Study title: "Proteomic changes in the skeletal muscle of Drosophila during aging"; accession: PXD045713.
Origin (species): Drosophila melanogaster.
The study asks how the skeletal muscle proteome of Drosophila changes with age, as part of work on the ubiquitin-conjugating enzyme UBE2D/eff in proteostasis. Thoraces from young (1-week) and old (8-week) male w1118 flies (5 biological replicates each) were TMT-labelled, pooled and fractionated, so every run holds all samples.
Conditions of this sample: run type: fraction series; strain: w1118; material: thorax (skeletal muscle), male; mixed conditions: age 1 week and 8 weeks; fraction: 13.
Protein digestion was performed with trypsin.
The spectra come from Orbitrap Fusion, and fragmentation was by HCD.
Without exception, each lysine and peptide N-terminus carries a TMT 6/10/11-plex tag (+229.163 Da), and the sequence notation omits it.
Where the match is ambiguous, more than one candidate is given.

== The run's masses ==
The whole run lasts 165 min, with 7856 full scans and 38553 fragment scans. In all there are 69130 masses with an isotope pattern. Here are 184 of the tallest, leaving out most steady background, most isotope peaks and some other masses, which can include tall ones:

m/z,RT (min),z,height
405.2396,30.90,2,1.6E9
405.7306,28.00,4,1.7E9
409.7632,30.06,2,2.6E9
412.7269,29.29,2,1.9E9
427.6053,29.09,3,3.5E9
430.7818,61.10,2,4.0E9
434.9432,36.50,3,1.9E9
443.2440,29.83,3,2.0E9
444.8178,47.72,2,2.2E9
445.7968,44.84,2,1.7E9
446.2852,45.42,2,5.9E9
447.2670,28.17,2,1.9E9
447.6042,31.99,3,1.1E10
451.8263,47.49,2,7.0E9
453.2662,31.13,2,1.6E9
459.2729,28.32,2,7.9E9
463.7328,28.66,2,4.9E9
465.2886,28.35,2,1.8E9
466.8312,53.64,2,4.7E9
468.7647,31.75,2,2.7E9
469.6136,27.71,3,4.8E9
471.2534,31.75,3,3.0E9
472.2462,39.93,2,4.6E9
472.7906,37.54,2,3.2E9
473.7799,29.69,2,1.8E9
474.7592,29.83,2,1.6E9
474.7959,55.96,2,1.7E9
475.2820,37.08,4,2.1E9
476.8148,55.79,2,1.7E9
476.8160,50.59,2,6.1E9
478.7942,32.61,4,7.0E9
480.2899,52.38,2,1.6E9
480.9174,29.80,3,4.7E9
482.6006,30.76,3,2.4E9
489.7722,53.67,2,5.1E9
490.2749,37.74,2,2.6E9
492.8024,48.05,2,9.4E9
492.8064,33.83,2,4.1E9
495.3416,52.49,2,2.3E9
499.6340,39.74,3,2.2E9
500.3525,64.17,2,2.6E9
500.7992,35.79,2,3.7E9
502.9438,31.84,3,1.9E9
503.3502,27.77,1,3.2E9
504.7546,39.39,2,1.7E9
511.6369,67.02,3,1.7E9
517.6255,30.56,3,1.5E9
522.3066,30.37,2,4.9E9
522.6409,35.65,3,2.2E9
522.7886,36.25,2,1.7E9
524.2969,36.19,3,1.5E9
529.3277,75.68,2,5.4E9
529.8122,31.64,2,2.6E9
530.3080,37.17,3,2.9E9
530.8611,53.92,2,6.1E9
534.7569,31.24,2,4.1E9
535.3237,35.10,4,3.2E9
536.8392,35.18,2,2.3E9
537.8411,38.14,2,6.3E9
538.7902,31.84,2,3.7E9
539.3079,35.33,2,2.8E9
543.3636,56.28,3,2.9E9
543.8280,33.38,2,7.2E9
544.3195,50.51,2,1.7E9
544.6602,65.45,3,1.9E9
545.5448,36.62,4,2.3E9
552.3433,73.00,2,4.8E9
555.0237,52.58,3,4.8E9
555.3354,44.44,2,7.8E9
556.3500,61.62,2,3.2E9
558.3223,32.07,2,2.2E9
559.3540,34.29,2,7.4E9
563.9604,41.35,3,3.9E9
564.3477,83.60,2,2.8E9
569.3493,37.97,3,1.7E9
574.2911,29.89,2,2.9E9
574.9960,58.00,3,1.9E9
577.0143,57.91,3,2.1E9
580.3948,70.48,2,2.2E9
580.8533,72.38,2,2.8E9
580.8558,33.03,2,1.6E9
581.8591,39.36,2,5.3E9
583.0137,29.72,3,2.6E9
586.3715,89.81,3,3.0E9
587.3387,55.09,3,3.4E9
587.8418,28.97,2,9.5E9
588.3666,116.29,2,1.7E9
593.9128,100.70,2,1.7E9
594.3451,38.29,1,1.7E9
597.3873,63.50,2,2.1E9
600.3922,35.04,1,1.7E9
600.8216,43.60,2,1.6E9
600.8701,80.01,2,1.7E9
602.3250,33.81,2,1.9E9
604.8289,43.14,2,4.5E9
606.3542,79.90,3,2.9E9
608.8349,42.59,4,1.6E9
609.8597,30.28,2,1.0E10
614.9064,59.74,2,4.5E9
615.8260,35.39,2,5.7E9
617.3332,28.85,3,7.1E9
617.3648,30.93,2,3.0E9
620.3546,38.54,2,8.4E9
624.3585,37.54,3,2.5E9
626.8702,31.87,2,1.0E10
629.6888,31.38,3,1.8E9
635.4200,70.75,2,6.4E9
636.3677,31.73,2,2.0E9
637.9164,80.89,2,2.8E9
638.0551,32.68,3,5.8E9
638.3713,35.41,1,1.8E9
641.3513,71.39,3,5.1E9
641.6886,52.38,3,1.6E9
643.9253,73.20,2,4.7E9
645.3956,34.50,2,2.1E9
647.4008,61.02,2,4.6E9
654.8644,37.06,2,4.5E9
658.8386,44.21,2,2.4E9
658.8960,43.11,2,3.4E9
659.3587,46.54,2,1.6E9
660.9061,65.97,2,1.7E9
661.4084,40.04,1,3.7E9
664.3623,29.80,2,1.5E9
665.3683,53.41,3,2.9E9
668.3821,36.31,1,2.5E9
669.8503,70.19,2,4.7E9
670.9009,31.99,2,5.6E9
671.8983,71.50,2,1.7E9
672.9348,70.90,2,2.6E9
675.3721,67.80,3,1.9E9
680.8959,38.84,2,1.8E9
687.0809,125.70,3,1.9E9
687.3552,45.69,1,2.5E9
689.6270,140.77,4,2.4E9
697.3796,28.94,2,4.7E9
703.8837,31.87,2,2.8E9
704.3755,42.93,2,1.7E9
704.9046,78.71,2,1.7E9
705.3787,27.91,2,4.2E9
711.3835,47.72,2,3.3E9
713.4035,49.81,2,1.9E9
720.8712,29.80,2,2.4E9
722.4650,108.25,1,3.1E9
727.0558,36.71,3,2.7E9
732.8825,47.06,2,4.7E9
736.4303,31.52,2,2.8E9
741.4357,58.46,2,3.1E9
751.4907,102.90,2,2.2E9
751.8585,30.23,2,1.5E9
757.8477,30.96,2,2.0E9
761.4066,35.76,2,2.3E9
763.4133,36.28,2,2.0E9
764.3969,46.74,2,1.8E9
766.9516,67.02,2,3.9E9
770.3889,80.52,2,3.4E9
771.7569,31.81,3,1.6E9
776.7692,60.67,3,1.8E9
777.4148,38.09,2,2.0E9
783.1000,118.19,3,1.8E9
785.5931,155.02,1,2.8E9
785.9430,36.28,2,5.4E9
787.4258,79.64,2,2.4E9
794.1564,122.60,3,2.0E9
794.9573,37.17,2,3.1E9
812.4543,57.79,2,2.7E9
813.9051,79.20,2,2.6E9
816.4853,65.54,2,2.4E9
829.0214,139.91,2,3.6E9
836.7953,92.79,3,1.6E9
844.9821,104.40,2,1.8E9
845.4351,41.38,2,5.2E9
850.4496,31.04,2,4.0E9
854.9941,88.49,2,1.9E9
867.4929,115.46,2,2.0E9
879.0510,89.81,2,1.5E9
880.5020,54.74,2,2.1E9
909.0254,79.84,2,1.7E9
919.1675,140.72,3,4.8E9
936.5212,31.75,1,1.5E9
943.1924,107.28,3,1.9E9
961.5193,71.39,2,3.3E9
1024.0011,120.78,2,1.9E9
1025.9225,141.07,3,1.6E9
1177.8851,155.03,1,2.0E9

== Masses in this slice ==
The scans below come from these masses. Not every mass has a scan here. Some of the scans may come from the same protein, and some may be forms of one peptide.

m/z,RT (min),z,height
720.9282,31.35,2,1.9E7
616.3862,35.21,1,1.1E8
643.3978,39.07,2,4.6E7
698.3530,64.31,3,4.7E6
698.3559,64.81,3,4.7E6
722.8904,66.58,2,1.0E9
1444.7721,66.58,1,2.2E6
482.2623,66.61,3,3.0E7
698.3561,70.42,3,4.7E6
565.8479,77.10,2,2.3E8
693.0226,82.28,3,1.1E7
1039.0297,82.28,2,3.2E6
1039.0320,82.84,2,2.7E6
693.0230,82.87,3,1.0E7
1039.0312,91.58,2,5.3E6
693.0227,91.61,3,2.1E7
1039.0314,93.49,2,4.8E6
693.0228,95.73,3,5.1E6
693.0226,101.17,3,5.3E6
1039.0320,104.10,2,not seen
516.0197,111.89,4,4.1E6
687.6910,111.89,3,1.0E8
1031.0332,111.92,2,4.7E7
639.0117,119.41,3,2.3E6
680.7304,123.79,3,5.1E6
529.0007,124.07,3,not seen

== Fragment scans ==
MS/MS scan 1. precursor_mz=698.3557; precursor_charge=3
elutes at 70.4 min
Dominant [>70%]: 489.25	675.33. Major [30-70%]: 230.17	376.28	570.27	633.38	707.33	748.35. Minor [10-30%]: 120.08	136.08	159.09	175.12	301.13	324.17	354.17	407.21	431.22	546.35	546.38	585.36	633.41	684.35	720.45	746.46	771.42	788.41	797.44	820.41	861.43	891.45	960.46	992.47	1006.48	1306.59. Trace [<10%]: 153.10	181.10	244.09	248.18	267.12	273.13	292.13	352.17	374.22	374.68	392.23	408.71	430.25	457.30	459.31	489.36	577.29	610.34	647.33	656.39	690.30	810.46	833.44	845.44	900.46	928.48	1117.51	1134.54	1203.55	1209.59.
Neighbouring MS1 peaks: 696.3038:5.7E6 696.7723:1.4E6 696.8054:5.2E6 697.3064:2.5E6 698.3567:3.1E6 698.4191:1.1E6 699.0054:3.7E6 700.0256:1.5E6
Peptide candidates:
  EAM(+15.99)GNIMYQLSSM(+15.99)K (99%)
Source protein: V-type proton ATPase catalytic subunit A isoform 2 (Vha68-2, Q27331)
What each peak is: Imm-Y (136.08), cleaved tag (230.17), y(1) (376.28), b(2) (430.25), y(2)-CH4SO (459.31), y(3)-CH4SO (546.35), b(3) (577.29), y(3) (610.34), y(4)-CH4SO (633.38), b(5)-CH4SO (684.35), y(5)-CH4SO (746.46), b(5) (748.35), b(6)-CH4SO (797.44), y(5) (810.46), a(6) (833.44), b(6) (861.43), b(7)-CH4SO (928.48), b(7) (992.47)
Further peaks fit a co-eluting peptide: GSDWLGDQDAIHYMTR/3 at m/z 698.67, with y(1) (175.12), b(2) (374.22), y(3) (407.21), b(3) (489.25), y(4) (570.27), b(4) (675.33), y(5) (707.33), b(5) (788.41), y(6) (820.41), b(6) (845.44), y(7) (891.45), b(7) (960.46), y(8) (1006.48), y(9) (1134.54), b(9) (1203.55), y(11) (1306.59)

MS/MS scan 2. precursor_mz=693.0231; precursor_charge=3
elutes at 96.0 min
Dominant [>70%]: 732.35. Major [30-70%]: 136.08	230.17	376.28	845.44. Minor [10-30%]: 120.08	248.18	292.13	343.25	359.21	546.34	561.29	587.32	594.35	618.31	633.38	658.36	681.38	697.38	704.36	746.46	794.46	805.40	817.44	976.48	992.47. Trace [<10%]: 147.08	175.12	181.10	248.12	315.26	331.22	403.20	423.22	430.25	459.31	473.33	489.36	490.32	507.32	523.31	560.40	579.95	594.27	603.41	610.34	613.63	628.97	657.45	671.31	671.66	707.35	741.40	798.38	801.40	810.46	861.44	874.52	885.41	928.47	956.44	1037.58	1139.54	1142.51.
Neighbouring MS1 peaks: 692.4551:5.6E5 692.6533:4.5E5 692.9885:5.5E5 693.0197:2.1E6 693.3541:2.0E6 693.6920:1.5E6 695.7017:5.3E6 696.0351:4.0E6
Compared with scan 1, the neutral mass is about 16.00 Da lighter. Recurring here: scan 1's b(2), y(1), y(3) and y(5). Shifted by that mass: scan 1's b(3) to 561.29, b(5) to 732.35, b(6) to 845.44, b(7) to 976.48.
Peptide candidates:
  EAMGNIMYQLSSM(+15.99)K (80%)
  EAMGNIM(+15.99)YQLSSMK (15%)
Source protein: V-type proton ATPase catalytic subunit A isoform 2 (Vha68-2, Q27331)
What each peak is (best match): Imm-Y (136.08), cleaved tag (230.17), int YQ (292.13), a(1) (331.22), b(1) (359.21), y(1) (376.28), b(2) (430.25), y(2)-CH4SO (459.31), y(2) (523.31), y(3)-CH4SO (546.34), b(3) (561.29), y(3) (610.34), b(4) (618.31), y(4)-CH4SO (633.38), y(4) (697.38), a(5) (704.36), b(5) (732.35), y(5)-CH4SO (746.46), y(5) (810.46), a(6) (817.44), b(6) (845.44), y(6)-CH4SO (874.52), b(7) (976.48), y(7)-CH4SO (1037.58), b(8) (1139.54)

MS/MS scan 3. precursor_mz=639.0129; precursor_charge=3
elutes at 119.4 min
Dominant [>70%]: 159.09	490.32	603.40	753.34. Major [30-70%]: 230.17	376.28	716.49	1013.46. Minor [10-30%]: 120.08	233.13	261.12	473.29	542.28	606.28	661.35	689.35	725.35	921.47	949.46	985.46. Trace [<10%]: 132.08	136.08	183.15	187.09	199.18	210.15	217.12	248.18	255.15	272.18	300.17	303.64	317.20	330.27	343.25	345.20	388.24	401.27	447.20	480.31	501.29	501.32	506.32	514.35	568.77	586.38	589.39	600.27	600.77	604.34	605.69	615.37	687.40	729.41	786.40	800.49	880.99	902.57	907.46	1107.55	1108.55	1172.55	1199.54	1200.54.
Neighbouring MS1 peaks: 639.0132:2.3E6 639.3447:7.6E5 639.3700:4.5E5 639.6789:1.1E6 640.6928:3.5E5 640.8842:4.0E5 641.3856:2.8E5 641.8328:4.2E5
Peptide candidates:
  DM(+15.99)GGFPYWLLNK (99%)
Source protein: Beta-galactosidase (Ect3, Q9VGE7)
What each peak is: Imm-F (120.08), Imm-Y (136.08), Imm-W (159.09), cleaved tag (230.17), int PY-CO (233.13), int PY (261.12), int WL-CO (272.18), int WL (300.17), a(1) (317.20), b(1) (345.20), y(1) (376.28), int PYW (447.20), y(2)-NH3 (473.29), y(2) (490.32), b(4)-CH4SO (542.28), y(3)-NH3 (586.38), y(3) (603.40), b(4) (606.28), b(5)-CH4SO (689.35), y(4) (716.49), a(5) (725.35), b(5) (753.34), b(6)-CH4SO (786.40), y(5) (902.57), b(7)-CH4SO (949.46), a(7) (985.46), b(7) (1013.46), b(8) (1199.54), b(8) 13C (1200.54)

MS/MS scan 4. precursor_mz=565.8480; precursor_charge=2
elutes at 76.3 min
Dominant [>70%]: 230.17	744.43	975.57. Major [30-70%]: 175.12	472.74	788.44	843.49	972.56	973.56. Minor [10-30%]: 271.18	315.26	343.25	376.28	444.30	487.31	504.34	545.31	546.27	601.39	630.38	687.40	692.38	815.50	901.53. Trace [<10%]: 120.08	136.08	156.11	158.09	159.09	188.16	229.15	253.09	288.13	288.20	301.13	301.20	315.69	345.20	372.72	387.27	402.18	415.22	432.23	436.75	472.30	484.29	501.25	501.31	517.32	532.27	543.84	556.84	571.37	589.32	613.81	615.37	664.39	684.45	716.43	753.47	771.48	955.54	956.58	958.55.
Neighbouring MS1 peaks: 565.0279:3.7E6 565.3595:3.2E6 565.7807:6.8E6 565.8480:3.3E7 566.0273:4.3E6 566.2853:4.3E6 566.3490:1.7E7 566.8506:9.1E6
Peptide candidates:
  ITWNVIR (99%)
Source protein: V-type proton ATPase catalytic subunit A isoform 2 (Vha68-2, Q27331)
What each peak is: y(1)-NH3 (158.09), Imm-W (159.09), y(1) (175.12), cleaved tag (230.17), y(2)-NH3 (271.18), int TW (288.13), y(2) (288.20), int WN (301.13), a(1) (315.26), b(1) (343.25), y(3) (387.27), int TWN (402.18), b(2) (444.30), y(4)-NH3 (484.29), int TWNV (501.25), y(4) (501.31), prec-H2O²⁺ (556.84), b(3) (630.38), y(5) (687.40), a(4) (716.43), b(4) (744.43), y(6) (788.44), a(5) (815.50), b(5) (843.49), b(6) (956.58)

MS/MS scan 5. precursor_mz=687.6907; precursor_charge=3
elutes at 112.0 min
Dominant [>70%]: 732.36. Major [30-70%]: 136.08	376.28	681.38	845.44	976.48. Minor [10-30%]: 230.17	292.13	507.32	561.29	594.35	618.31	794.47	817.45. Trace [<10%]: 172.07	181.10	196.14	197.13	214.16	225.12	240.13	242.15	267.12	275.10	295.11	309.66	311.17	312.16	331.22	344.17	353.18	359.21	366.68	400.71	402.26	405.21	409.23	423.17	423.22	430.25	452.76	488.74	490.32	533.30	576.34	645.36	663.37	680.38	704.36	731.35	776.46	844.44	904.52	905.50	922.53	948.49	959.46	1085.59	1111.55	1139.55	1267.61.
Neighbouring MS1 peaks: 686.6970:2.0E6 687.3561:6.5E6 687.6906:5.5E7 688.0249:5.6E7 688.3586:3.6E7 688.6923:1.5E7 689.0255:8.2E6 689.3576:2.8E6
Peptide candidates:
  EAMGNIMYQLSSMK (99%)
Source protein: V-type proton ATPase catalytic subunit A isoform 2 (Vha68-2, Q27331)
What each peak is: Imm-Y (136.08), int GN (172.07), int QL-CO (214.16), cleaved tag (230.17), int QL (242.15), int MY-CO (267.12), int YQ (292.13), int MY (295.11), a(1) (331.22), b(1) (359.21), y(1) (376.28), a(2) (402.26), int YQL (405.21), int MYQ (423.17), b(2) (430.25), y(6)-H2O²⁺ (452.76), y(2) (507.32), a(3) (533.30), b(3) (561.29), y(3)-H2O (576.34), y(3) (594.35), b(4) (618.31), y(4)-H2O (663.37), y(4) (681.38), a(5) (704.36), b(5) (732.36), y(5)-H2O (776.46), y(5) (794.47), a(6) (817.45), b(6) (845.44), y(6)-H2O (904.52), y(6)-NH3 (905.50), y(6) (922.53), a(7) (948.49), b(7)-NH3 (959.46), b(7) (976.48), y(7) (1085.59), a(8) (1111.55), b(8) (1139.55), b(9) (1267.61)

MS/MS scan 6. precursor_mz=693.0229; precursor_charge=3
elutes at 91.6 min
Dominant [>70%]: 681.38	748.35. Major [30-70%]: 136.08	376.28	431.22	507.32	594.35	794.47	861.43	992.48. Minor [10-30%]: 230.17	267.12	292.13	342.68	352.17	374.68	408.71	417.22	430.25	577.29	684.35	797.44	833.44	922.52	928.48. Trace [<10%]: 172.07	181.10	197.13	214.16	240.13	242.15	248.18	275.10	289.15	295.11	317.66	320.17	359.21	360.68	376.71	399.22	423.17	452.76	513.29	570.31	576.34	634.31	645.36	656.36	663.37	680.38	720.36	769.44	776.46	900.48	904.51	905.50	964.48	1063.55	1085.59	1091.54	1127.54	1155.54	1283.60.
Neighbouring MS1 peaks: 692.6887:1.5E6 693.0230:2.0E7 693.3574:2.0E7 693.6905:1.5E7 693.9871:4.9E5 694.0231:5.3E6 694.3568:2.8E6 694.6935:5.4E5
Against scan 1, the neutral mass is about 16.00 Da lighter. Shared peaks include that scan's b(2), b(3), b(5), b(6), b(7) and y(1). Shifted by that mass: scan 1's y(3) to 594.35, y(5) to 794.47.
Peptide candidates:
  EAM(+15.99)GNIMYQLSSMK (99%)
Source protein: V-type proton ATPase catalytic subunit A isoform 2 (Vha68-2, Q27331)
What each peak is: Imm-Y (136.08), int GN (172.07), int QL-CO (214.16), cleaved tag (230.17), int QL (242.15), int MY-CO (267.12), int YQ (292.13), int MY (295.11), b(1) (359.21), y(1) (376.28), int MYQ (423.17), b(2) (430.25), y(6)-H2O²⁺ (452.76), y(2) (507.32), b(3)-CH4SO (513.29), b(4)-CH4SO (570.31), y(3)-H2O (576.34), b(3) (577.29), y(3) (594.35), b(4) (634.31), y(9)-H2O²⁺ (656.36), y(4)-H2O (663.37), y(4) (681.38), b(5)-CH4SO (684.35), a(5) (720.36), b(5) (748.35), y(5)-H2O (776.46), y(5) (794.47), b(6)-CH4SO (797.44), a(6) (833.44), b(6) (861.43), y(6)-H2O (904.51), y(6)-NH3 (905.50), y(6) (922.52), b(7)-CH4SO (928.48), a(7) (964.48), b(7) (992.48), y(7) (1085.59), b(8)-CH4SO (1091.54), a(8) (1127.54), b(8) (1155.54), b(9) (1283.60)

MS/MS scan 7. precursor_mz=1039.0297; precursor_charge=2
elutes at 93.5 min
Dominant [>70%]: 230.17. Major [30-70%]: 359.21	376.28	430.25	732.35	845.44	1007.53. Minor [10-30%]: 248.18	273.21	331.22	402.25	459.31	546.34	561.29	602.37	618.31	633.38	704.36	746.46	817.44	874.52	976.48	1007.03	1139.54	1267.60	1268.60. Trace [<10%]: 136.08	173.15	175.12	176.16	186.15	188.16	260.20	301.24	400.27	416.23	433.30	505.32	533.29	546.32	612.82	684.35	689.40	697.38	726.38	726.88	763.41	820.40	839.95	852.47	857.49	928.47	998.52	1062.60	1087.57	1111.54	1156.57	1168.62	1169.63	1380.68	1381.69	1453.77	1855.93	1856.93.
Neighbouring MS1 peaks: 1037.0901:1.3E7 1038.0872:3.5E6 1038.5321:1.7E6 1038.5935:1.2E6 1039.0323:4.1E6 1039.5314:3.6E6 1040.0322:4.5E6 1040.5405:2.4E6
Same neutral mass as scan 6, in a different charge state, but 2 min later. A modification may sit on another residue here, which would move the fragments between the two sites. Recurring here: scan 6's b(1), b(2) and y(1).
Peptide candidates:
  EAMGNIMYQLSSM(+15.99)K (99%)
Source protein: V-type proton ATPase catalytic subunit A isoform 2 (Vha68-2, Q27331)
What each peak is: Imm-Y (136.08), cleaved tag (230.17), a(1) (331.22), b(1) (359.21), y(1) (376.28), a(2) (402.25), b(2) (430.25), y(2)-CH4SO (459.31), a(3) (533.29), y(3)-CH4SO (546.34), b(3) (561.29), b(4) (618.31), y(4)-CH4SO (633.38), y(4) (697.38), a(5) (704.36), b(5) (732.35), y(5)-CH4SO (746.46), a(6) (817.44), b(6) (845.44), y(6)-CH4SO (874.52), b(7) (976.48), prec-CH4SO²⁺ (1007.03), prec-CH4SO²⁺ 13C (1007.53), a(8) (1111.54), b(8) (1139.54), y(8)-CH4SO (1168.62), y(8)-CH4SO 13C (1169.63), b(9) (1267.60), b(9) 13C (1268.60), b(10) (1380.68), b(10) 13C (1381.69)

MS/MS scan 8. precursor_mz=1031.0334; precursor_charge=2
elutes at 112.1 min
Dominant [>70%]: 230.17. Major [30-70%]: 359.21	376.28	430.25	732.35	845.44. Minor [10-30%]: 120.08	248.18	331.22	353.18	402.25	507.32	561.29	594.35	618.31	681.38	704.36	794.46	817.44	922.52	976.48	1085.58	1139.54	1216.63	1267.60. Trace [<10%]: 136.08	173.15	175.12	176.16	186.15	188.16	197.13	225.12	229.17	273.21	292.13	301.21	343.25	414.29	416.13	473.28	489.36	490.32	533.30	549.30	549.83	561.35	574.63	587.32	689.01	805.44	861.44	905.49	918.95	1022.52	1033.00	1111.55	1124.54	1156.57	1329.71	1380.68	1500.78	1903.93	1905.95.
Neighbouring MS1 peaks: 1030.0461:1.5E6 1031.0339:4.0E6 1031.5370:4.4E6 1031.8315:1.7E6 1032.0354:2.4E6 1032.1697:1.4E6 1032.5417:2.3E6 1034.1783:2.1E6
The same neutral mass as scan 5, at another charge and at about the same time. The peaks in common include that scan's b(9), y(1), y(2), y(3), y(4), y(5), y(6) and y(7).
Peptide candidates:
  EAMGNIMYQLSSMK (99%)
Source protein: V-type proton ATPase catalytic subunit A isoform 2 (Vha68-2, Q27331)
What each peak is: Imm-Y (136.08), cleaved tag (230.17), int YQ (292.13), a(1) (331.22), b(1) (359.21), y(1) (376.28), a(2) (402.25), b(2) (430.25), y(2) (507.32), a(3) (533.30), b(3) (561.29), y(3) (594.35), b(4) (618.31), y(4) (681.38), a(5) (704.36), b(5) (732.35), y(5) (794.46), a(6) (817.44), b(6) (845.44), y(6)-NH3 (905.49), y(6) (922.52), b(7) (976.48), prec-NH3²⁺ (1022.52), y(7) (1085.58), a(8) (1111.55), b(8) (1139.54), y(8) (1216.63), b(9) (1267.60), y(9) (1329.71), b(10) (1380.68), y(11) (1500.78)

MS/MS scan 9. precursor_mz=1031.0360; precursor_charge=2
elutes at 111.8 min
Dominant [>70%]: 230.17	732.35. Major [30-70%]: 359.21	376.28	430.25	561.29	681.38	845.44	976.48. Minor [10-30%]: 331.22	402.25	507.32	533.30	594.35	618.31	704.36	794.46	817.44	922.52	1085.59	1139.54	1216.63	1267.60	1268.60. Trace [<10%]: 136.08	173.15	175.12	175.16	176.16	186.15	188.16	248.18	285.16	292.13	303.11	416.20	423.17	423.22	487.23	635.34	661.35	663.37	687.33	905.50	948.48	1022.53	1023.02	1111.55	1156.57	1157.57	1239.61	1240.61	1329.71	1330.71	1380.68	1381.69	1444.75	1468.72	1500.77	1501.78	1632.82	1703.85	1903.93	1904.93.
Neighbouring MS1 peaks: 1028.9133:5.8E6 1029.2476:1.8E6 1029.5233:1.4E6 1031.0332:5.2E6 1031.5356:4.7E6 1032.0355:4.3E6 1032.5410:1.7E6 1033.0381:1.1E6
Same precursor as scan 8 and at about the same time. Recurring here: scan 8's y(3), y(4), y(5), y(6), y(7), y(8), y(9) and y(11).
Peptide candidates:
  EAMGNIMYQLSSMK (99%)
Source protein: V-type proton ATPase catalytic subunit A isoform 2 (Vha68-2, Q27331)
What each peak is: Imm-Y (136.08), cleaved tag (230.17), int GNI (285.16), int YQ (292.13), int MGN (303.11), a(1) (331.22), b(1) (359.21), y(1) (376.28), a(2) (402.25), int MGNI (416.20), int MYQ (423.17), b(2) (430.25), y(2) (507.32), a(3) (533.30), b(3) (561.29), y(3) (594.35), b(4) (618.31), y(4)-H2O (663.37), y(4) (681.38), a(5) (704.36), b(5) (732.35), y(5) (794.46), a(6) (817.44), b(6) (845.44), y(6)-NH3 (905.50), y(6) (922.52), a(7) (948.48), b(7) (976.48), prec-NH3²⁺ (1022.53), prec-NH3²⁺ 13C (1023.02), y(7) (1085.59), a(8) (1111.55), b(8) (1139.54), y(8) (1216.63), a(9) (1239.61), a(9) 13C (1240.61), b(9) (1267.60), b(9) 13C (1268.60), y(9) (1329.71), y(9) 13C (1330.71), b(10) (1380.68), b(10) 13C (1381.69), y(11) (1500.77), y(11) 13C (1501.78)

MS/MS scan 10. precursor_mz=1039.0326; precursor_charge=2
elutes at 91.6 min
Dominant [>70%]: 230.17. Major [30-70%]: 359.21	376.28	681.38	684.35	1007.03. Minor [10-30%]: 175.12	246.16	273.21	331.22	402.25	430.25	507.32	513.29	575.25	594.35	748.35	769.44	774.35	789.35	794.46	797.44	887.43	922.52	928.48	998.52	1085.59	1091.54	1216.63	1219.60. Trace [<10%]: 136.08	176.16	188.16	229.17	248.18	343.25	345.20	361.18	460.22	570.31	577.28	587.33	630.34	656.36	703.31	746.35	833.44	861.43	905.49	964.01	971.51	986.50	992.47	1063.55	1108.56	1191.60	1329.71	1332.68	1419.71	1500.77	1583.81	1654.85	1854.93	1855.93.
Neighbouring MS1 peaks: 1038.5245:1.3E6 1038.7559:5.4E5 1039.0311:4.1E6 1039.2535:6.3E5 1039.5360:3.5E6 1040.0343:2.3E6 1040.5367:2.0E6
The same neutral mass as scan 6, in a different charge state and at about the same time. Shared peaks include that scan's b(7), y(1), y(2), y(3), y(4), y(5), y(6) and y(7).
Peptide candidates:
  EAM(+15.99)GNIMYQLSSMK (99%)
Source protein: V-type proton ATPase catalytic subunit A isoform 2 (Vha68-2, Q27331)
What each peak is: Imm-Y (136.08), cleaved tag (230.17), a(1) (331.22), b(1) (359.21), y(1) (376.28), a(2) (402.25), b(2) (430.25), y(2) (507.32), b(3)-CH4SO (513.29), b(4)-CH4SO (570.31), b(3) (577.28), y(3) (594.35), y(9)-H2O²⁺ (656.36), y(4) (681.38), b(5)-CH4SO (684.35), b(5) (748.35), y(5) (794.46), b(6)-CH4SO (797.44), a(6) (833.44), b(6) (861.43), y(6)-NH3 (905.49), y(6) (922.52), b(7)-CH4SO (928.48), b(7) (992.47), prec-CH4SO²⁺ (1007.03), y(7) (1085.59), b(8)-CH4SO (1091.54), y(8) (1216.63), b(9)-CH4SO (1219.60), y(9) (1329.71), b(10)-CH4SO (1332.68), b(11)-CH4SO (1419.71), y(11) (1500.77), y(12)-CH4SO (1583.81), y(13)-CH4SO (1654.85)

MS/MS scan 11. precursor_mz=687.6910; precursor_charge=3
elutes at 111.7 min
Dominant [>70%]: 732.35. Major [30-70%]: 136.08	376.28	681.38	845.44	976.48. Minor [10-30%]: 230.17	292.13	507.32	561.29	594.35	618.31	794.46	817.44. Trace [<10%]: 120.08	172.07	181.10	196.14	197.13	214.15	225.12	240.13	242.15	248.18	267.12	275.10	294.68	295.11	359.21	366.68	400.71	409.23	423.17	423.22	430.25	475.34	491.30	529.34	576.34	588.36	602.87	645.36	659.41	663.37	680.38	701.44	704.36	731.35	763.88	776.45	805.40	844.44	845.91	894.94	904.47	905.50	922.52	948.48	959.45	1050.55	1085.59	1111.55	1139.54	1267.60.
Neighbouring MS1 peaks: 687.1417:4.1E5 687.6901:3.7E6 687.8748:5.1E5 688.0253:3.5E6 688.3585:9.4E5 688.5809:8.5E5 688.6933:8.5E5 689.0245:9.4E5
Same precursor as scan 5 and at about the same time. Shared peaks include scan 5's b(9), y(1), y(2), y(3), y(4), y(5), y(6) and y(7).
Peptide candidates:
  EAMGNIMYQLSSMK (99%)
Source protein: V-type proton ATPase catalytic subunit A isoform 2 (Vha68-2, Q27331)
What each peak is: Imm-Y (136.08), int GN (172.07), int QL-CO (214.15), cleaved tag (230.17), int QL (242.15), int MY-CO (267.12), int YQ (292.13), int MY (295.11), b(1) (359.21), y(1) (376.28), int MYQ (423.17), b(2) (430.25), y(2) (507.32), b(3) (561.29), y(3)-H2O (576.34), y(3) (594.35), b(4) (618.31), y(4)-H2O (663.37), y(4) (681.38), a(5) (704.36), b(5) (732.35), y(5)-H2O (776.45), y(5) (794.46), a(6) (817.44), b(6) (845.44), y(6)-NH3 (905.50), y(6) (922.52), a(7) (948.48), b(7)-NH3 (959.45), b(7) (976.48), y(7) (1085.59), a(8) (1111.55), b(8) (1139.54), b(9) (1267.60)

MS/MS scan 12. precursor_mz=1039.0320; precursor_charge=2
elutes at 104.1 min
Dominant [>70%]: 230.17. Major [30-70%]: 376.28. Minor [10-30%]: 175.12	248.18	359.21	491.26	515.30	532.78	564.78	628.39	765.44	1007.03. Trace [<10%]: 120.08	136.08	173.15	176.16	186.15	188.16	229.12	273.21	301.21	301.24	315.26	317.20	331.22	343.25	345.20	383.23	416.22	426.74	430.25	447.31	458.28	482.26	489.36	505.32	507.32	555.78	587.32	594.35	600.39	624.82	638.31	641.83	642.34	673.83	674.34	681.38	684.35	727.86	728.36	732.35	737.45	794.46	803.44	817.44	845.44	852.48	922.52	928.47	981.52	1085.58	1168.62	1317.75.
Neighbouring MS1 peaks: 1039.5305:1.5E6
The same precursor as scan 10, but 12 min later. A modification may sit on another residue here, which would move the fragments between the two sites. Recurring here: scan 10's b(2), y(1), y(2), y(3), y(4), y(5), y(6) and y(7).
Peptide candidates:
  EAMGNIM(+15.99)YQLSSMK (99%)
Source protein: V-type proton ATPase catalytic subunit A isoform 2 (Vha68-2, Q27331)
What each peak is: Imm-Y (136.08), cleaved tag (230.17), a(1) (331.22), b(1) (359.21), y(1) (376.28), b(2) (430.25), y(2) (507.32), y(3) (594.35), y(4) (681.38), b(5) (732.35), y(5) (794.46), a(6) (817.44), b(6) (845.44), y(6) (922.52), b(7)-CH4SO (928.47), prec-CH4SO²⁺ (1007.03), y(7) (1085.58), y(8)-CH4SO (1168.62)

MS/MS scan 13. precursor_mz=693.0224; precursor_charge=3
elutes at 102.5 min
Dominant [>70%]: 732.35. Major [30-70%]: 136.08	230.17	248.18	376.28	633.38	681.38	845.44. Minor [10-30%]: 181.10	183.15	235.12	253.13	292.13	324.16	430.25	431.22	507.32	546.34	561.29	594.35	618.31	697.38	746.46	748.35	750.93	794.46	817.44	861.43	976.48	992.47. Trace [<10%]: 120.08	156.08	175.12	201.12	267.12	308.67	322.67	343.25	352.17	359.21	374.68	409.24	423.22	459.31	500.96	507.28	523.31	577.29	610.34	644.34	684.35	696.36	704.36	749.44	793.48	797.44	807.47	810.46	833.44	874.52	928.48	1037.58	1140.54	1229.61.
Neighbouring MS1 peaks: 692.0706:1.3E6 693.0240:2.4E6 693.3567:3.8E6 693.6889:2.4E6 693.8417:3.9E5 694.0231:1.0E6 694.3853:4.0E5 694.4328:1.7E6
The same neutral mass as scan 7, in a different charge state, but 9 min later. A modification may sit on another residue here, which would move the fragments between the two sites. Shared peaks include scan 7's b(1), b(2), b(3), b(4), b(5), b(6) and y(1).
Peptide candidates:
  EAMGNIM(+15.99)YQLSSMK (95%)
Source protein: V-type proton ATPase catalytic subunit A isoform 2 (Vha68-2, Q27331)
What each peak is: Imm-Y (136.08), int LS (201.12), cleaved tag (230.17), int YQ (292.13), b(1) (359.21), y(1) (376.28), b(2) (430.25), y(2) (507.32), b(3) (561.29), y(3) (594.35), b(4) (618.31), y(4) (681.38), a(5) (704.36), b(5) (732.35), y(5) (794.46), a(6) (817.44), b(6) (845.44), b(7)-CH4SO (928.48), b(7) (992.47)

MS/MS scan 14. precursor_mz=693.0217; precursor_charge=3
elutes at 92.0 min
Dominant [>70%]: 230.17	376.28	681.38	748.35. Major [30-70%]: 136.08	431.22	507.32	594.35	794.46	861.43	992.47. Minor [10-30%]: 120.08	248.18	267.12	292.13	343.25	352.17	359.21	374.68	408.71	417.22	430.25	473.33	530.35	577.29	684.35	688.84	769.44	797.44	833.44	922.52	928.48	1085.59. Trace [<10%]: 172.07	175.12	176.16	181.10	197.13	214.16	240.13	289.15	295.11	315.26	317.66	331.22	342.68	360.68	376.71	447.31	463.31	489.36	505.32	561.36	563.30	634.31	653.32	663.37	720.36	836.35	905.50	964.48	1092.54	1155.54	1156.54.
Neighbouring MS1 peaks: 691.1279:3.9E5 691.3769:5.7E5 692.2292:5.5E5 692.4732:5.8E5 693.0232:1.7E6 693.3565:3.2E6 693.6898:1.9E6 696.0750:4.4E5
Same neutral mass as scan 7, at another charge, but 2 min earlier. A modification may sit on another residue here, which would move the fragments between the two sites. Recurring here: that scan's b(1), b(2) and y(1).
Peptide candidates:
  EAM(+15.99)GNIMYQLSSMK (99%)
Source protein: V-type proton ATPase catalytic subunit A isoform 2 (Vha68-2, Q27331)
What each peak is: Imm-Y (136.08), int GN (172.07), cleaved tag (230.17), int MY-CO (267.12), int YQ (292.13), int MY (295.11), a(1) (331.22), b(1) (359.21), y(1) (376.28), b(2) (430.25), y(2) (507.32), b(3) (577.29), y(3) (594.35), b(4) (634.31), y(4)-H2O (663.37), y(4) (681.38), b(5)-CH4SO (684.35), a(5) (720.36), b(5) (748.35), y(5) (794.46), b(6)-CH4SO (797.44), a(6) (833.44), b(6) (861.43), y(6)-NH3 (905.50), y(6) (922.52), b(7)-CH4SO (928.48), a(7) (964.48), b(7) (992.47), y(7) (1085.59), b(8) (1155.54), b(8) 13C (1156.54)

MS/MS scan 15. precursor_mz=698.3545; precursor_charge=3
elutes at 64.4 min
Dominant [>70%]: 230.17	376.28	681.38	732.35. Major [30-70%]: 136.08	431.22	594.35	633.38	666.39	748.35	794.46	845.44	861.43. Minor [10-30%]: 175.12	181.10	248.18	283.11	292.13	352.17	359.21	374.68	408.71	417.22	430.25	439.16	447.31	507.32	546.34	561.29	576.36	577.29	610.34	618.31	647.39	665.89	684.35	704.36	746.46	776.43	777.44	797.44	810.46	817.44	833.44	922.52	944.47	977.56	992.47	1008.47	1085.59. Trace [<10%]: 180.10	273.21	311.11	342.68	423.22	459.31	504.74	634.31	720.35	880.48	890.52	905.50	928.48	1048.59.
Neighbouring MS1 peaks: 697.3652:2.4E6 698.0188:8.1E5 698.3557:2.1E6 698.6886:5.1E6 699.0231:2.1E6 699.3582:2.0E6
Same precursor as scan 1, but 6 min earlier. A modification may sit on another residue here, which would move the fragments between the two sites. Recurring here: scan 1's b(2), b(3), b(5), b(6) and y(1).
Peptide candidates:
  EAM(+15.99)GNIM(+15.99)YQLSSMK (99%)
Source protein: V-type proton ATPase catalytic subunit A isoform 2 (Vha68-2, Q27331)
What each peak is: Imm-Y (136.08), cleaved tag (230.17), int M(+15.99)Y-CO (283.11), int YQ (292.13), int M(+15.99)Y (311.11), b(1) (359.21), y(1) (376.28), b(2) (430.25), int M(+15.99)YQ (439.16), y(2) (507.32), b(3) (577.29), y(3) (594.35), b(4) (634.31), y(4) (681.38), b(5)-CH4SO (684.35), a(5) (720.35), b(5) (748.35), y(5)-NH3 (777.44), y(5) (794.46), b(6)-CH4SO (797.44), a(6) (833.44), b(6) (861.43), y(6)-NH3 (905.50), y(6) (922.52), b(7)-CH4SO (944.47), b(7) (1008.47), y(7) (1085.59)

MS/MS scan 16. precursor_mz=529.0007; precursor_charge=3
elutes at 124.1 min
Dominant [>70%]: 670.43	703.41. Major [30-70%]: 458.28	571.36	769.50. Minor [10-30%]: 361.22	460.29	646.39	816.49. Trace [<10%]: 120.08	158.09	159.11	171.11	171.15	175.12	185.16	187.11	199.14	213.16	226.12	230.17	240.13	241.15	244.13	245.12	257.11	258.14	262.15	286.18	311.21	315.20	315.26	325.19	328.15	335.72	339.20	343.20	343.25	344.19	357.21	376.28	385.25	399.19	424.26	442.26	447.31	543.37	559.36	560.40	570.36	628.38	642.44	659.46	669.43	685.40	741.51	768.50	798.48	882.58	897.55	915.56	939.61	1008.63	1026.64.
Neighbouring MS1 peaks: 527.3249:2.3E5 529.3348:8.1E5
Peptide candidates:
  LDIVVIGSVVVSR (99%)
Source protein: LD30155p (lost, Q9VN21)
What each peak is: y(1)-NH3 (158.09), int SV-CO (159.11), int IG (171.11), int VV-CO (171.15), y(1) (175.12), int IV-CO (185.16), int SV (187.11), int VV (199.14), int IV (213.16), int GSV-H2O (226.12), cleaved tag (230.17), int IGS-H2O (240.13), int GSV (244.13), y(2)-NH3 (245.12), int IGS (258.14), y(2) (262.15), int SVV (286.18), a(1) (315.26), int GSVV (343.20), b(1) (343.25), y(3)-NH3 (344.19), int VIGS (357.21), y(3) (361.22), b(2) (458.28), y(4) (460.29), a(3) (543.37), y(5) (559.36), b(3) (571.36), y(6)-H2O (628.38), a(4) (642.44), y(6) (646.39), b(4) (670.43), y(7)-H2O (685.40), y(7) (703.41), a(5) (741.51), b(5) (769.50), y(8)-H2O (798.48), y(8) (816.49), b(6) (882.58), y(9)-H2O (897.55), y(9) (915.56), b(7) (939.61), b(8)-H2O (1008.63), b(8) (1026.64)

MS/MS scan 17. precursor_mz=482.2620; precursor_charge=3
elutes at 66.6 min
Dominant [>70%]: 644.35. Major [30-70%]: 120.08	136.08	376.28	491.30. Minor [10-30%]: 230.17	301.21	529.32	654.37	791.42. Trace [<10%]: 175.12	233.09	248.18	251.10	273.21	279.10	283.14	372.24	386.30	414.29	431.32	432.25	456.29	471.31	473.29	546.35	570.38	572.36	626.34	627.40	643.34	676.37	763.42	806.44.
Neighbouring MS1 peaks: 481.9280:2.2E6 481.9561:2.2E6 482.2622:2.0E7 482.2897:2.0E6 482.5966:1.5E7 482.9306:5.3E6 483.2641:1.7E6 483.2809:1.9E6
Peptide candidates:
  ALDDFYDK (99%)
Source protein: V-type proton ATPase catalytic subunit A isoform 2 (Vha68-2, Q27331)
What each peak is: Imm-F (120.08), Imm-Y (136.08), cleaved tag (230.17), int YD-CO (251.10), a(1) (273.21), int YD (279.10), b(1) (301.21), y(1) (376.28), a(2) (386.30), b(2) (414.29), y(2)-H2O (473.29), y(2) (491.30), b(3) (529.32), b(4)-H2O (626.34), b(4) (644.35), y(3) (654.37), a(5) (763.42), b(5) (791.42)

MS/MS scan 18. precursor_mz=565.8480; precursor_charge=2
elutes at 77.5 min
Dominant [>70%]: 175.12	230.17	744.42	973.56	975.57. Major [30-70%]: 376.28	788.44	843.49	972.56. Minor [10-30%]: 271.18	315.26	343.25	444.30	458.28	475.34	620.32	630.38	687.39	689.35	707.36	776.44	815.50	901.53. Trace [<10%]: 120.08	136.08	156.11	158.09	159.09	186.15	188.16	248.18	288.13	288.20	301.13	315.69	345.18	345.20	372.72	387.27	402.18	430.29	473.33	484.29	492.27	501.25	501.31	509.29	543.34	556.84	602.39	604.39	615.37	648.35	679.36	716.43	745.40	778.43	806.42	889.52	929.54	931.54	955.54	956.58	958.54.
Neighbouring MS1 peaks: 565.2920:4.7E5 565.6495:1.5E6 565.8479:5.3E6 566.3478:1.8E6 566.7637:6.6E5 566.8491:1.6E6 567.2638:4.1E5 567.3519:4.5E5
The same precursor as scan 4. Recurring here: that scan's b(5), b(6), y(1), y(2), y(3), y(4), y(5) and y(6).
Peptide candidates:
  ITWNVIR (99%)
Source protein: V-type proton ATPase catalytic subunit A isoform 2 (Vha68-2, Q27331)
What each peak is: y(1)-NH3 (158.09), Imm-W (159.09), y(1) (175.12), cleaved tag (230.17), y(2)-NH3 (271.18), int TW (288.13), y(2) (288.20), int WN (301.13), a(1) (315.26), b(1) (343.25), y(3) (387.27), int TWN (402.18), b(2) (444.30), y(4)-NH3 (484.29), int TWNV (501.25), y(4) (501.31), prec-H2O²⁺ (556.84), a(3) (602.39), b(3) (630.38), y(5) (687.39), a(4) (716.43), b(4) (744.42), y(6) (788.44), a(5) (815.50), b(5) (843.49), b(6) (956.58)

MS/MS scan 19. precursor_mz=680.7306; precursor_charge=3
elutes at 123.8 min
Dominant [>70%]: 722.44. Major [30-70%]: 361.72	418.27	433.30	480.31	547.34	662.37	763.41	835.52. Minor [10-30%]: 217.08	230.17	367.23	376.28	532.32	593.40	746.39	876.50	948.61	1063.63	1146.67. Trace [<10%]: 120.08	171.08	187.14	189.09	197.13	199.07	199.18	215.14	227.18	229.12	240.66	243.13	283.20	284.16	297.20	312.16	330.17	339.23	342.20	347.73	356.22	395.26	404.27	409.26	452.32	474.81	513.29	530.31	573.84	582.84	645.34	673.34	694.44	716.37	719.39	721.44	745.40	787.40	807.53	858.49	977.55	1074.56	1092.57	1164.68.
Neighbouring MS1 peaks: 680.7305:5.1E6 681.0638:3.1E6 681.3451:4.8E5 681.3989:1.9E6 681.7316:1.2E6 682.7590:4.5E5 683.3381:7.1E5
Peptide candidates:
  HLLELLDTLTDNGK (99%)
Source protein: LD36178p (gig, Q7K0T0)
What each peak is: int TL-CO (187.14), int DT-CO (189.09), int TL-H2O (197.13), int DT-H2O (199.07), int LL-CO (199.18), int TL (215.14), int DT (217.08), int LL (227.18), int LD (229.12), cleaved tag (230.17), b(2)²⁺ (240.66), int LE (243.13), b(3)²⁺ (297.20), int LDT-H2O (312.16), int LDT (330.17), a(1) (339.23), int LLD (342.20), int LLE (356.22), b(4)²⁺ (361.72), b(1) (367.23), y(1) (376.28), b(5)-H2O²⁺ (409.26), b(5)²⁺ (418.27), y(2) (433.30), a(2) (452.32), b(6)²⁺ (474.81), b(2) (480.31), y(3)-NH3 (530.31), b(7)²⁺ (532.32), y(3) (547.34), b(8)-H2O²⁺ (573.84), b(8)²⁺ (582.84), b(3) (593.40), y(4)-NH3 (645.34), y(4) (662.37), a(4) (694.44), b(4) (722.44), y(5)-H2O (745.40), y(5)-NH3 (746.39), y(5) (763.41), a(5) (807.53), b(5) (835.52), y(6)-H2O (858.49), y(6) (876.50), b(6) (948.61), y(7) (977.55), b(7) (1063.63), y(8)-H2O (1074.56), y(8) (1092.57), b(8)-H2O (1146.67), b(8) (1164.68)

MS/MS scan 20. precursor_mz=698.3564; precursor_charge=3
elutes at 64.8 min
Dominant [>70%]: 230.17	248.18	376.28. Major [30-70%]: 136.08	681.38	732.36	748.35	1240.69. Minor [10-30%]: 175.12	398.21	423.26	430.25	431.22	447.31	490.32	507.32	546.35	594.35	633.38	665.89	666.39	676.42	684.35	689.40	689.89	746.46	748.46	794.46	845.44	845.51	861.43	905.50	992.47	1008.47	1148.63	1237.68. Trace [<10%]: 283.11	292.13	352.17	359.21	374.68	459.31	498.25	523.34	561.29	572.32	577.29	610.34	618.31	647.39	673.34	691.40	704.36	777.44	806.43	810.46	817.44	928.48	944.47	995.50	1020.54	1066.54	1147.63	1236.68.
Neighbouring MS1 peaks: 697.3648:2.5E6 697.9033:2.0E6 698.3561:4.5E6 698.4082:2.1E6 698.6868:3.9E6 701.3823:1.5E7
The same precursor as scan 1, but 6 min earlier. A modification may sit on another residue here, which would move the fragments between the two sites. Recurring here: scan 1's b(2), b(3), b(5), b(6) and y(1).
Peptide candidates:
  EAM(+15.99)GNIM(+15.99)YQLSSMK (99%)
Source protein: V-type proton ATPase catalytic subunit A isoform 2 (Vha68-2, Q27331)
What each peak is: Imm-Y (136.08), cleaved tag (230.17), b(1) (359.21), y(1) (376.28), b(2) (430.25), y(2) (507.32), b(3) (577.29), y(3) (594.35), y(4) (681.38), b(5)-CH4SO (684.35), b(5) (748.35), y(5)-NH3 (777.44), y(5) (794.46), b(6) (861.43), y(6)-NH3 (905.50), b(7)-CH4SO (944.47), b(7) (1008.47)

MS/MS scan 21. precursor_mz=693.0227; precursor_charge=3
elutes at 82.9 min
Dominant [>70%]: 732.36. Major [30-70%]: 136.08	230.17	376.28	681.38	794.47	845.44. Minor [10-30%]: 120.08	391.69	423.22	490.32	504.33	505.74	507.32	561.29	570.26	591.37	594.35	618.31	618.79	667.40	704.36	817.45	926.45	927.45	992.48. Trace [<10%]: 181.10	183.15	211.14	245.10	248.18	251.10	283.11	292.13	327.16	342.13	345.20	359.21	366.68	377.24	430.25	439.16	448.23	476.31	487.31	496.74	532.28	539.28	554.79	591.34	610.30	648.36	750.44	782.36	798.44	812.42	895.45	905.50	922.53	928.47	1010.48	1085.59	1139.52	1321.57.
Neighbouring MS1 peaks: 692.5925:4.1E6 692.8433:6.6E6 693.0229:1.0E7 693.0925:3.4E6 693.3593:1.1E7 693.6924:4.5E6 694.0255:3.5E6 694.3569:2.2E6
Same precursor as scan 6, but 9 min earlier. A modification may sit on another residue here, which would move the fragments between the two sites. Shared peaks include scan 6's b(7), y(1), y(2), y(3), y(4), y(5), y(6) and y(7).
Peptide candidates:
  EAMGNIM(+15.99)YQLSSMK (99%)
Source protein: V-type proton ATPase catalytic subunit A isoform 2 (Vha68-2, Q27331)
What each peak is: Imm-Y (136.08), cleaved tag (230.17), int YQ (292.13), b(1) (359.21), y(1) (376.28), b(2) (430.25), int M(+15.99)YQ (439.16), y(2) (507.32), b(3) (561.29), y(3) (594.35), b(4) (618.31), y(4) (681.38), a(5) (704.36), b(5) (732.36), y(5) (794.47), a(6) (817.45), b(6) (845.44), y(6)-NH3 (905.50), y(6) (922.53), b(7)-CH4SO (928.47), b(7) (992.48), y(7) (1085.59)

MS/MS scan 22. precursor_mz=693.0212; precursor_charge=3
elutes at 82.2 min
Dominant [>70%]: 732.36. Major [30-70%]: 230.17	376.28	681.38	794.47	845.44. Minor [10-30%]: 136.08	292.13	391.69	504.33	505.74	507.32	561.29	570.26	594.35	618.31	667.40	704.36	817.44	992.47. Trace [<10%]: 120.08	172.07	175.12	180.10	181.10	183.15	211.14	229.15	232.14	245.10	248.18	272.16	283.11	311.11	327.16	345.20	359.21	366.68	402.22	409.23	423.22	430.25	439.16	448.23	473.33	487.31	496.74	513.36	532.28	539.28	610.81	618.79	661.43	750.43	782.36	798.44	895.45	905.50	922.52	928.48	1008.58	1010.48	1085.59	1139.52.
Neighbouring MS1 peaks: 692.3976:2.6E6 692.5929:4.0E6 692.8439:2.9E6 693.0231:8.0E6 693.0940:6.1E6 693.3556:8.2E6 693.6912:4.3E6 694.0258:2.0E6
The same precursor as scan 14, but 10 min earlier. A modification may sit on another residue here, which would move the fragments between the two sites. Shared peaks include that scan's b(7), y(1), y(2), y(3), y(4), y(5), y(6) and y(7).
Peptide candidates:
  EAMGNIM(+15.99)YQLSSMK (99%)
Source protein: V-type proton ATPase catalytic subunit A isoform 2 (Vha68-2, Q27331)
What each peak is: Imm-Y (136.08), int GN (172.07), cleaved tag (230.17), int M(+15.99)Y-CO (283.11), int YQ (292.13), int M(+15.99)Y (311.11), b(1) (359.21), y(1) (376.28), b(2) (430.25), int M(+15.99)YQ (439.16), y(2) (507.32), b(3) (561.29), y(3) (594.35), b(4) (618.31), y(4) (681.38), a(5) (704.36), b(5) (732.36), y(5) (794.47), a(6) (817.44), b(6) (845.44), y(6)-NH3 (905.50), y(6) (922.52), b(7)-CH4SO (928.48), b(7) (992.47), y(7) (1085.59)

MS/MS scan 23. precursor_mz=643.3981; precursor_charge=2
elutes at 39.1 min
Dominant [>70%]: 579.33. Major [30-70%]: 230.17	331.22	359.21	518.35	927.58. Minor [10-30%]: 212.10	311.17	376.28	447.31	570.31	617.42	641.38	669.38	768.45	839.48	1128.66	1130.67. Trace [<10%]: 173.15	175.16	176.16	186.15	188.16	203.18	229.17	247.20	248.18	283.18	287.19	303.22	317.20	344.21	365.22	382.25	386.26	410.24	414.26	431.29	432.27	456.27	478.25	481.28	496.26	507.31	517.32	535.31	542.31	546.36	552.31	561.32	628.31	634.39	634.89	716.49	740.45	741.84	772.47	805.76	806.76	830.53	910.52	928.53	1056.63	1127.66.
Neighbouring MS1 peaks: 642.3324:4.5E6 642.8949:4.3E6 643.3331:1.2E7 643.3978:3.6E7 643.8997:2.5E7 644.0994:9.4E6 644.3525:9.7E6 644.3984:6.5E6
Peptide candidates:
  EPNVVAAK (99%)
Source protein: L-serine deaminase (Srr, Q9VHF0)
What each peak is: int PN (212.10), cleaved tag (230.17), int PNV (311.17), a(1) (331.22), b(1) (359.21), y(1) (376.28), int PNVV (410.24), y(2) (447.31), b(2) (456.27), int PNVVA (481.28), y(3) (518.35), a(3) (542.31), int PNVVAA (552.31), b(3) (570.31), y(4) (617.42), prec-H2O²⁺ (634.39), prec-NH3²⁺ (634.89), a(4) (641.38), b(4) (669.38), y(5) (716.49), a(5) (740.45), b(5) (768.45), y(6) (830.53), b(6) (839.48), b(7) (910.52), y(7) (927.58)

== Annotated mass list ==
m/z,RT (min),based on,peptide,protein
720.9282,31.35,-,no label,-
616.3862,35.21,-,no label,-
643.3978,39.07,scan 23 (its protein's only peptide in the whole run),EPNVVAAK,Srr (rests on one peptide)
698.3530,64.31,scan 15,EAM(+15.99)GNIM(+15.99)YQLSSMK,Vha68-2
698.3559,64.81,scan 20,EAM(+15.99)GNIM(+15.99)YQLSSMK,Vha68-2
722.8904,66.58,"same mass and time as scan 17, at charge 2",ALDDFYDK,Vha68-2
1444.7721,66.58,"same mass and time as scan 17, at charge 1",ALDDFYDK,Vha68-2
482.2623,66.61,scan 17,ALDDFYDK,Vha68-2
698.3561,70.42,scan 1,EAM(+15.99)GNIMYQLSSM(+15.99)K,Vha68-2
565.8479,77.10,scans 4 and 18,ITWNVIR,Vha68-2
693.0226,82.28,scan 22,EAMGNIM(+15.99)YQLSSMK,Vha68-2
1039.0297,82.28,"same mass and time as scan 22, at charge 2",EAMGNIM(+15.99)YQLSSMK,Vha68-2
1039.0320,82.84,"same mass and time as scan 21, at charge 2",EAMGNIM(+15.99)YQLSSMK,Vha68-2
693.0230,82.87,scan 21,EAMGNIM(+15.99)YQLSSMK,Vha68-2
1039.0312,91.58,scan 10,EAM(+15.99)GNIMYQLSSMK,Vha68-2
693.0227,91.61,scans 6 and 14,EAM(+15.99)GNIMYQLSSMK,Vha68-2
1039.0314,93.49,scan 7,EAMGNIMYQLSSM(+15.99)K,Vha68-2
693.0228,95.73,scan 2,EAMGNIMYQLSSM(+15.99)K (site uncertain),Vha68-2
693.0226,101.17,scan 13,EAMGNIM(+15.99)YQLSSMK,Vha68-2
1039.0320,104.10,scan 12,EAMGNIM(+15.99)YQLSSMK,Vha68-2
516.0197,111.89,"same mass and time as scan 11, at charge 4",EAMGNIMYQLSSMK,Vha68-2
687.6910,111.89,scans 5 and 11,EAMGNIMYQLSSMK,Vha68-2
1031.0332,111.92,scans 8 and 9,EAMGNIMYQLSSMK,Vha68-2
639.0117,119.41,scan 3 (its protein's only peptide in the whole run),DM(+15.99)GGFPYWLLNK,Ect3 (rests on one peptide)
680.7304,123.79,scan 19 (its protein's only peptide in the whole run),HLLELLDTLTDNGK,gig (rests on one peptide)
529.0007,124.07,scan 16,LDIVVIGSVVVSR,lost

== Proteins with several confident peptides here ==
- Scans 1, 2, 4, 5, 6, 7, 8, 9, 10, 11, 12, 13, 14, 15, 17, 18, 20, 21 and 22: 3 peptides of V-type proton ATPase catalytic subunit A isoform 2 (Vha68-2, Q27331). These scans cover residues 457-464 and 562-582 of its 614 residues.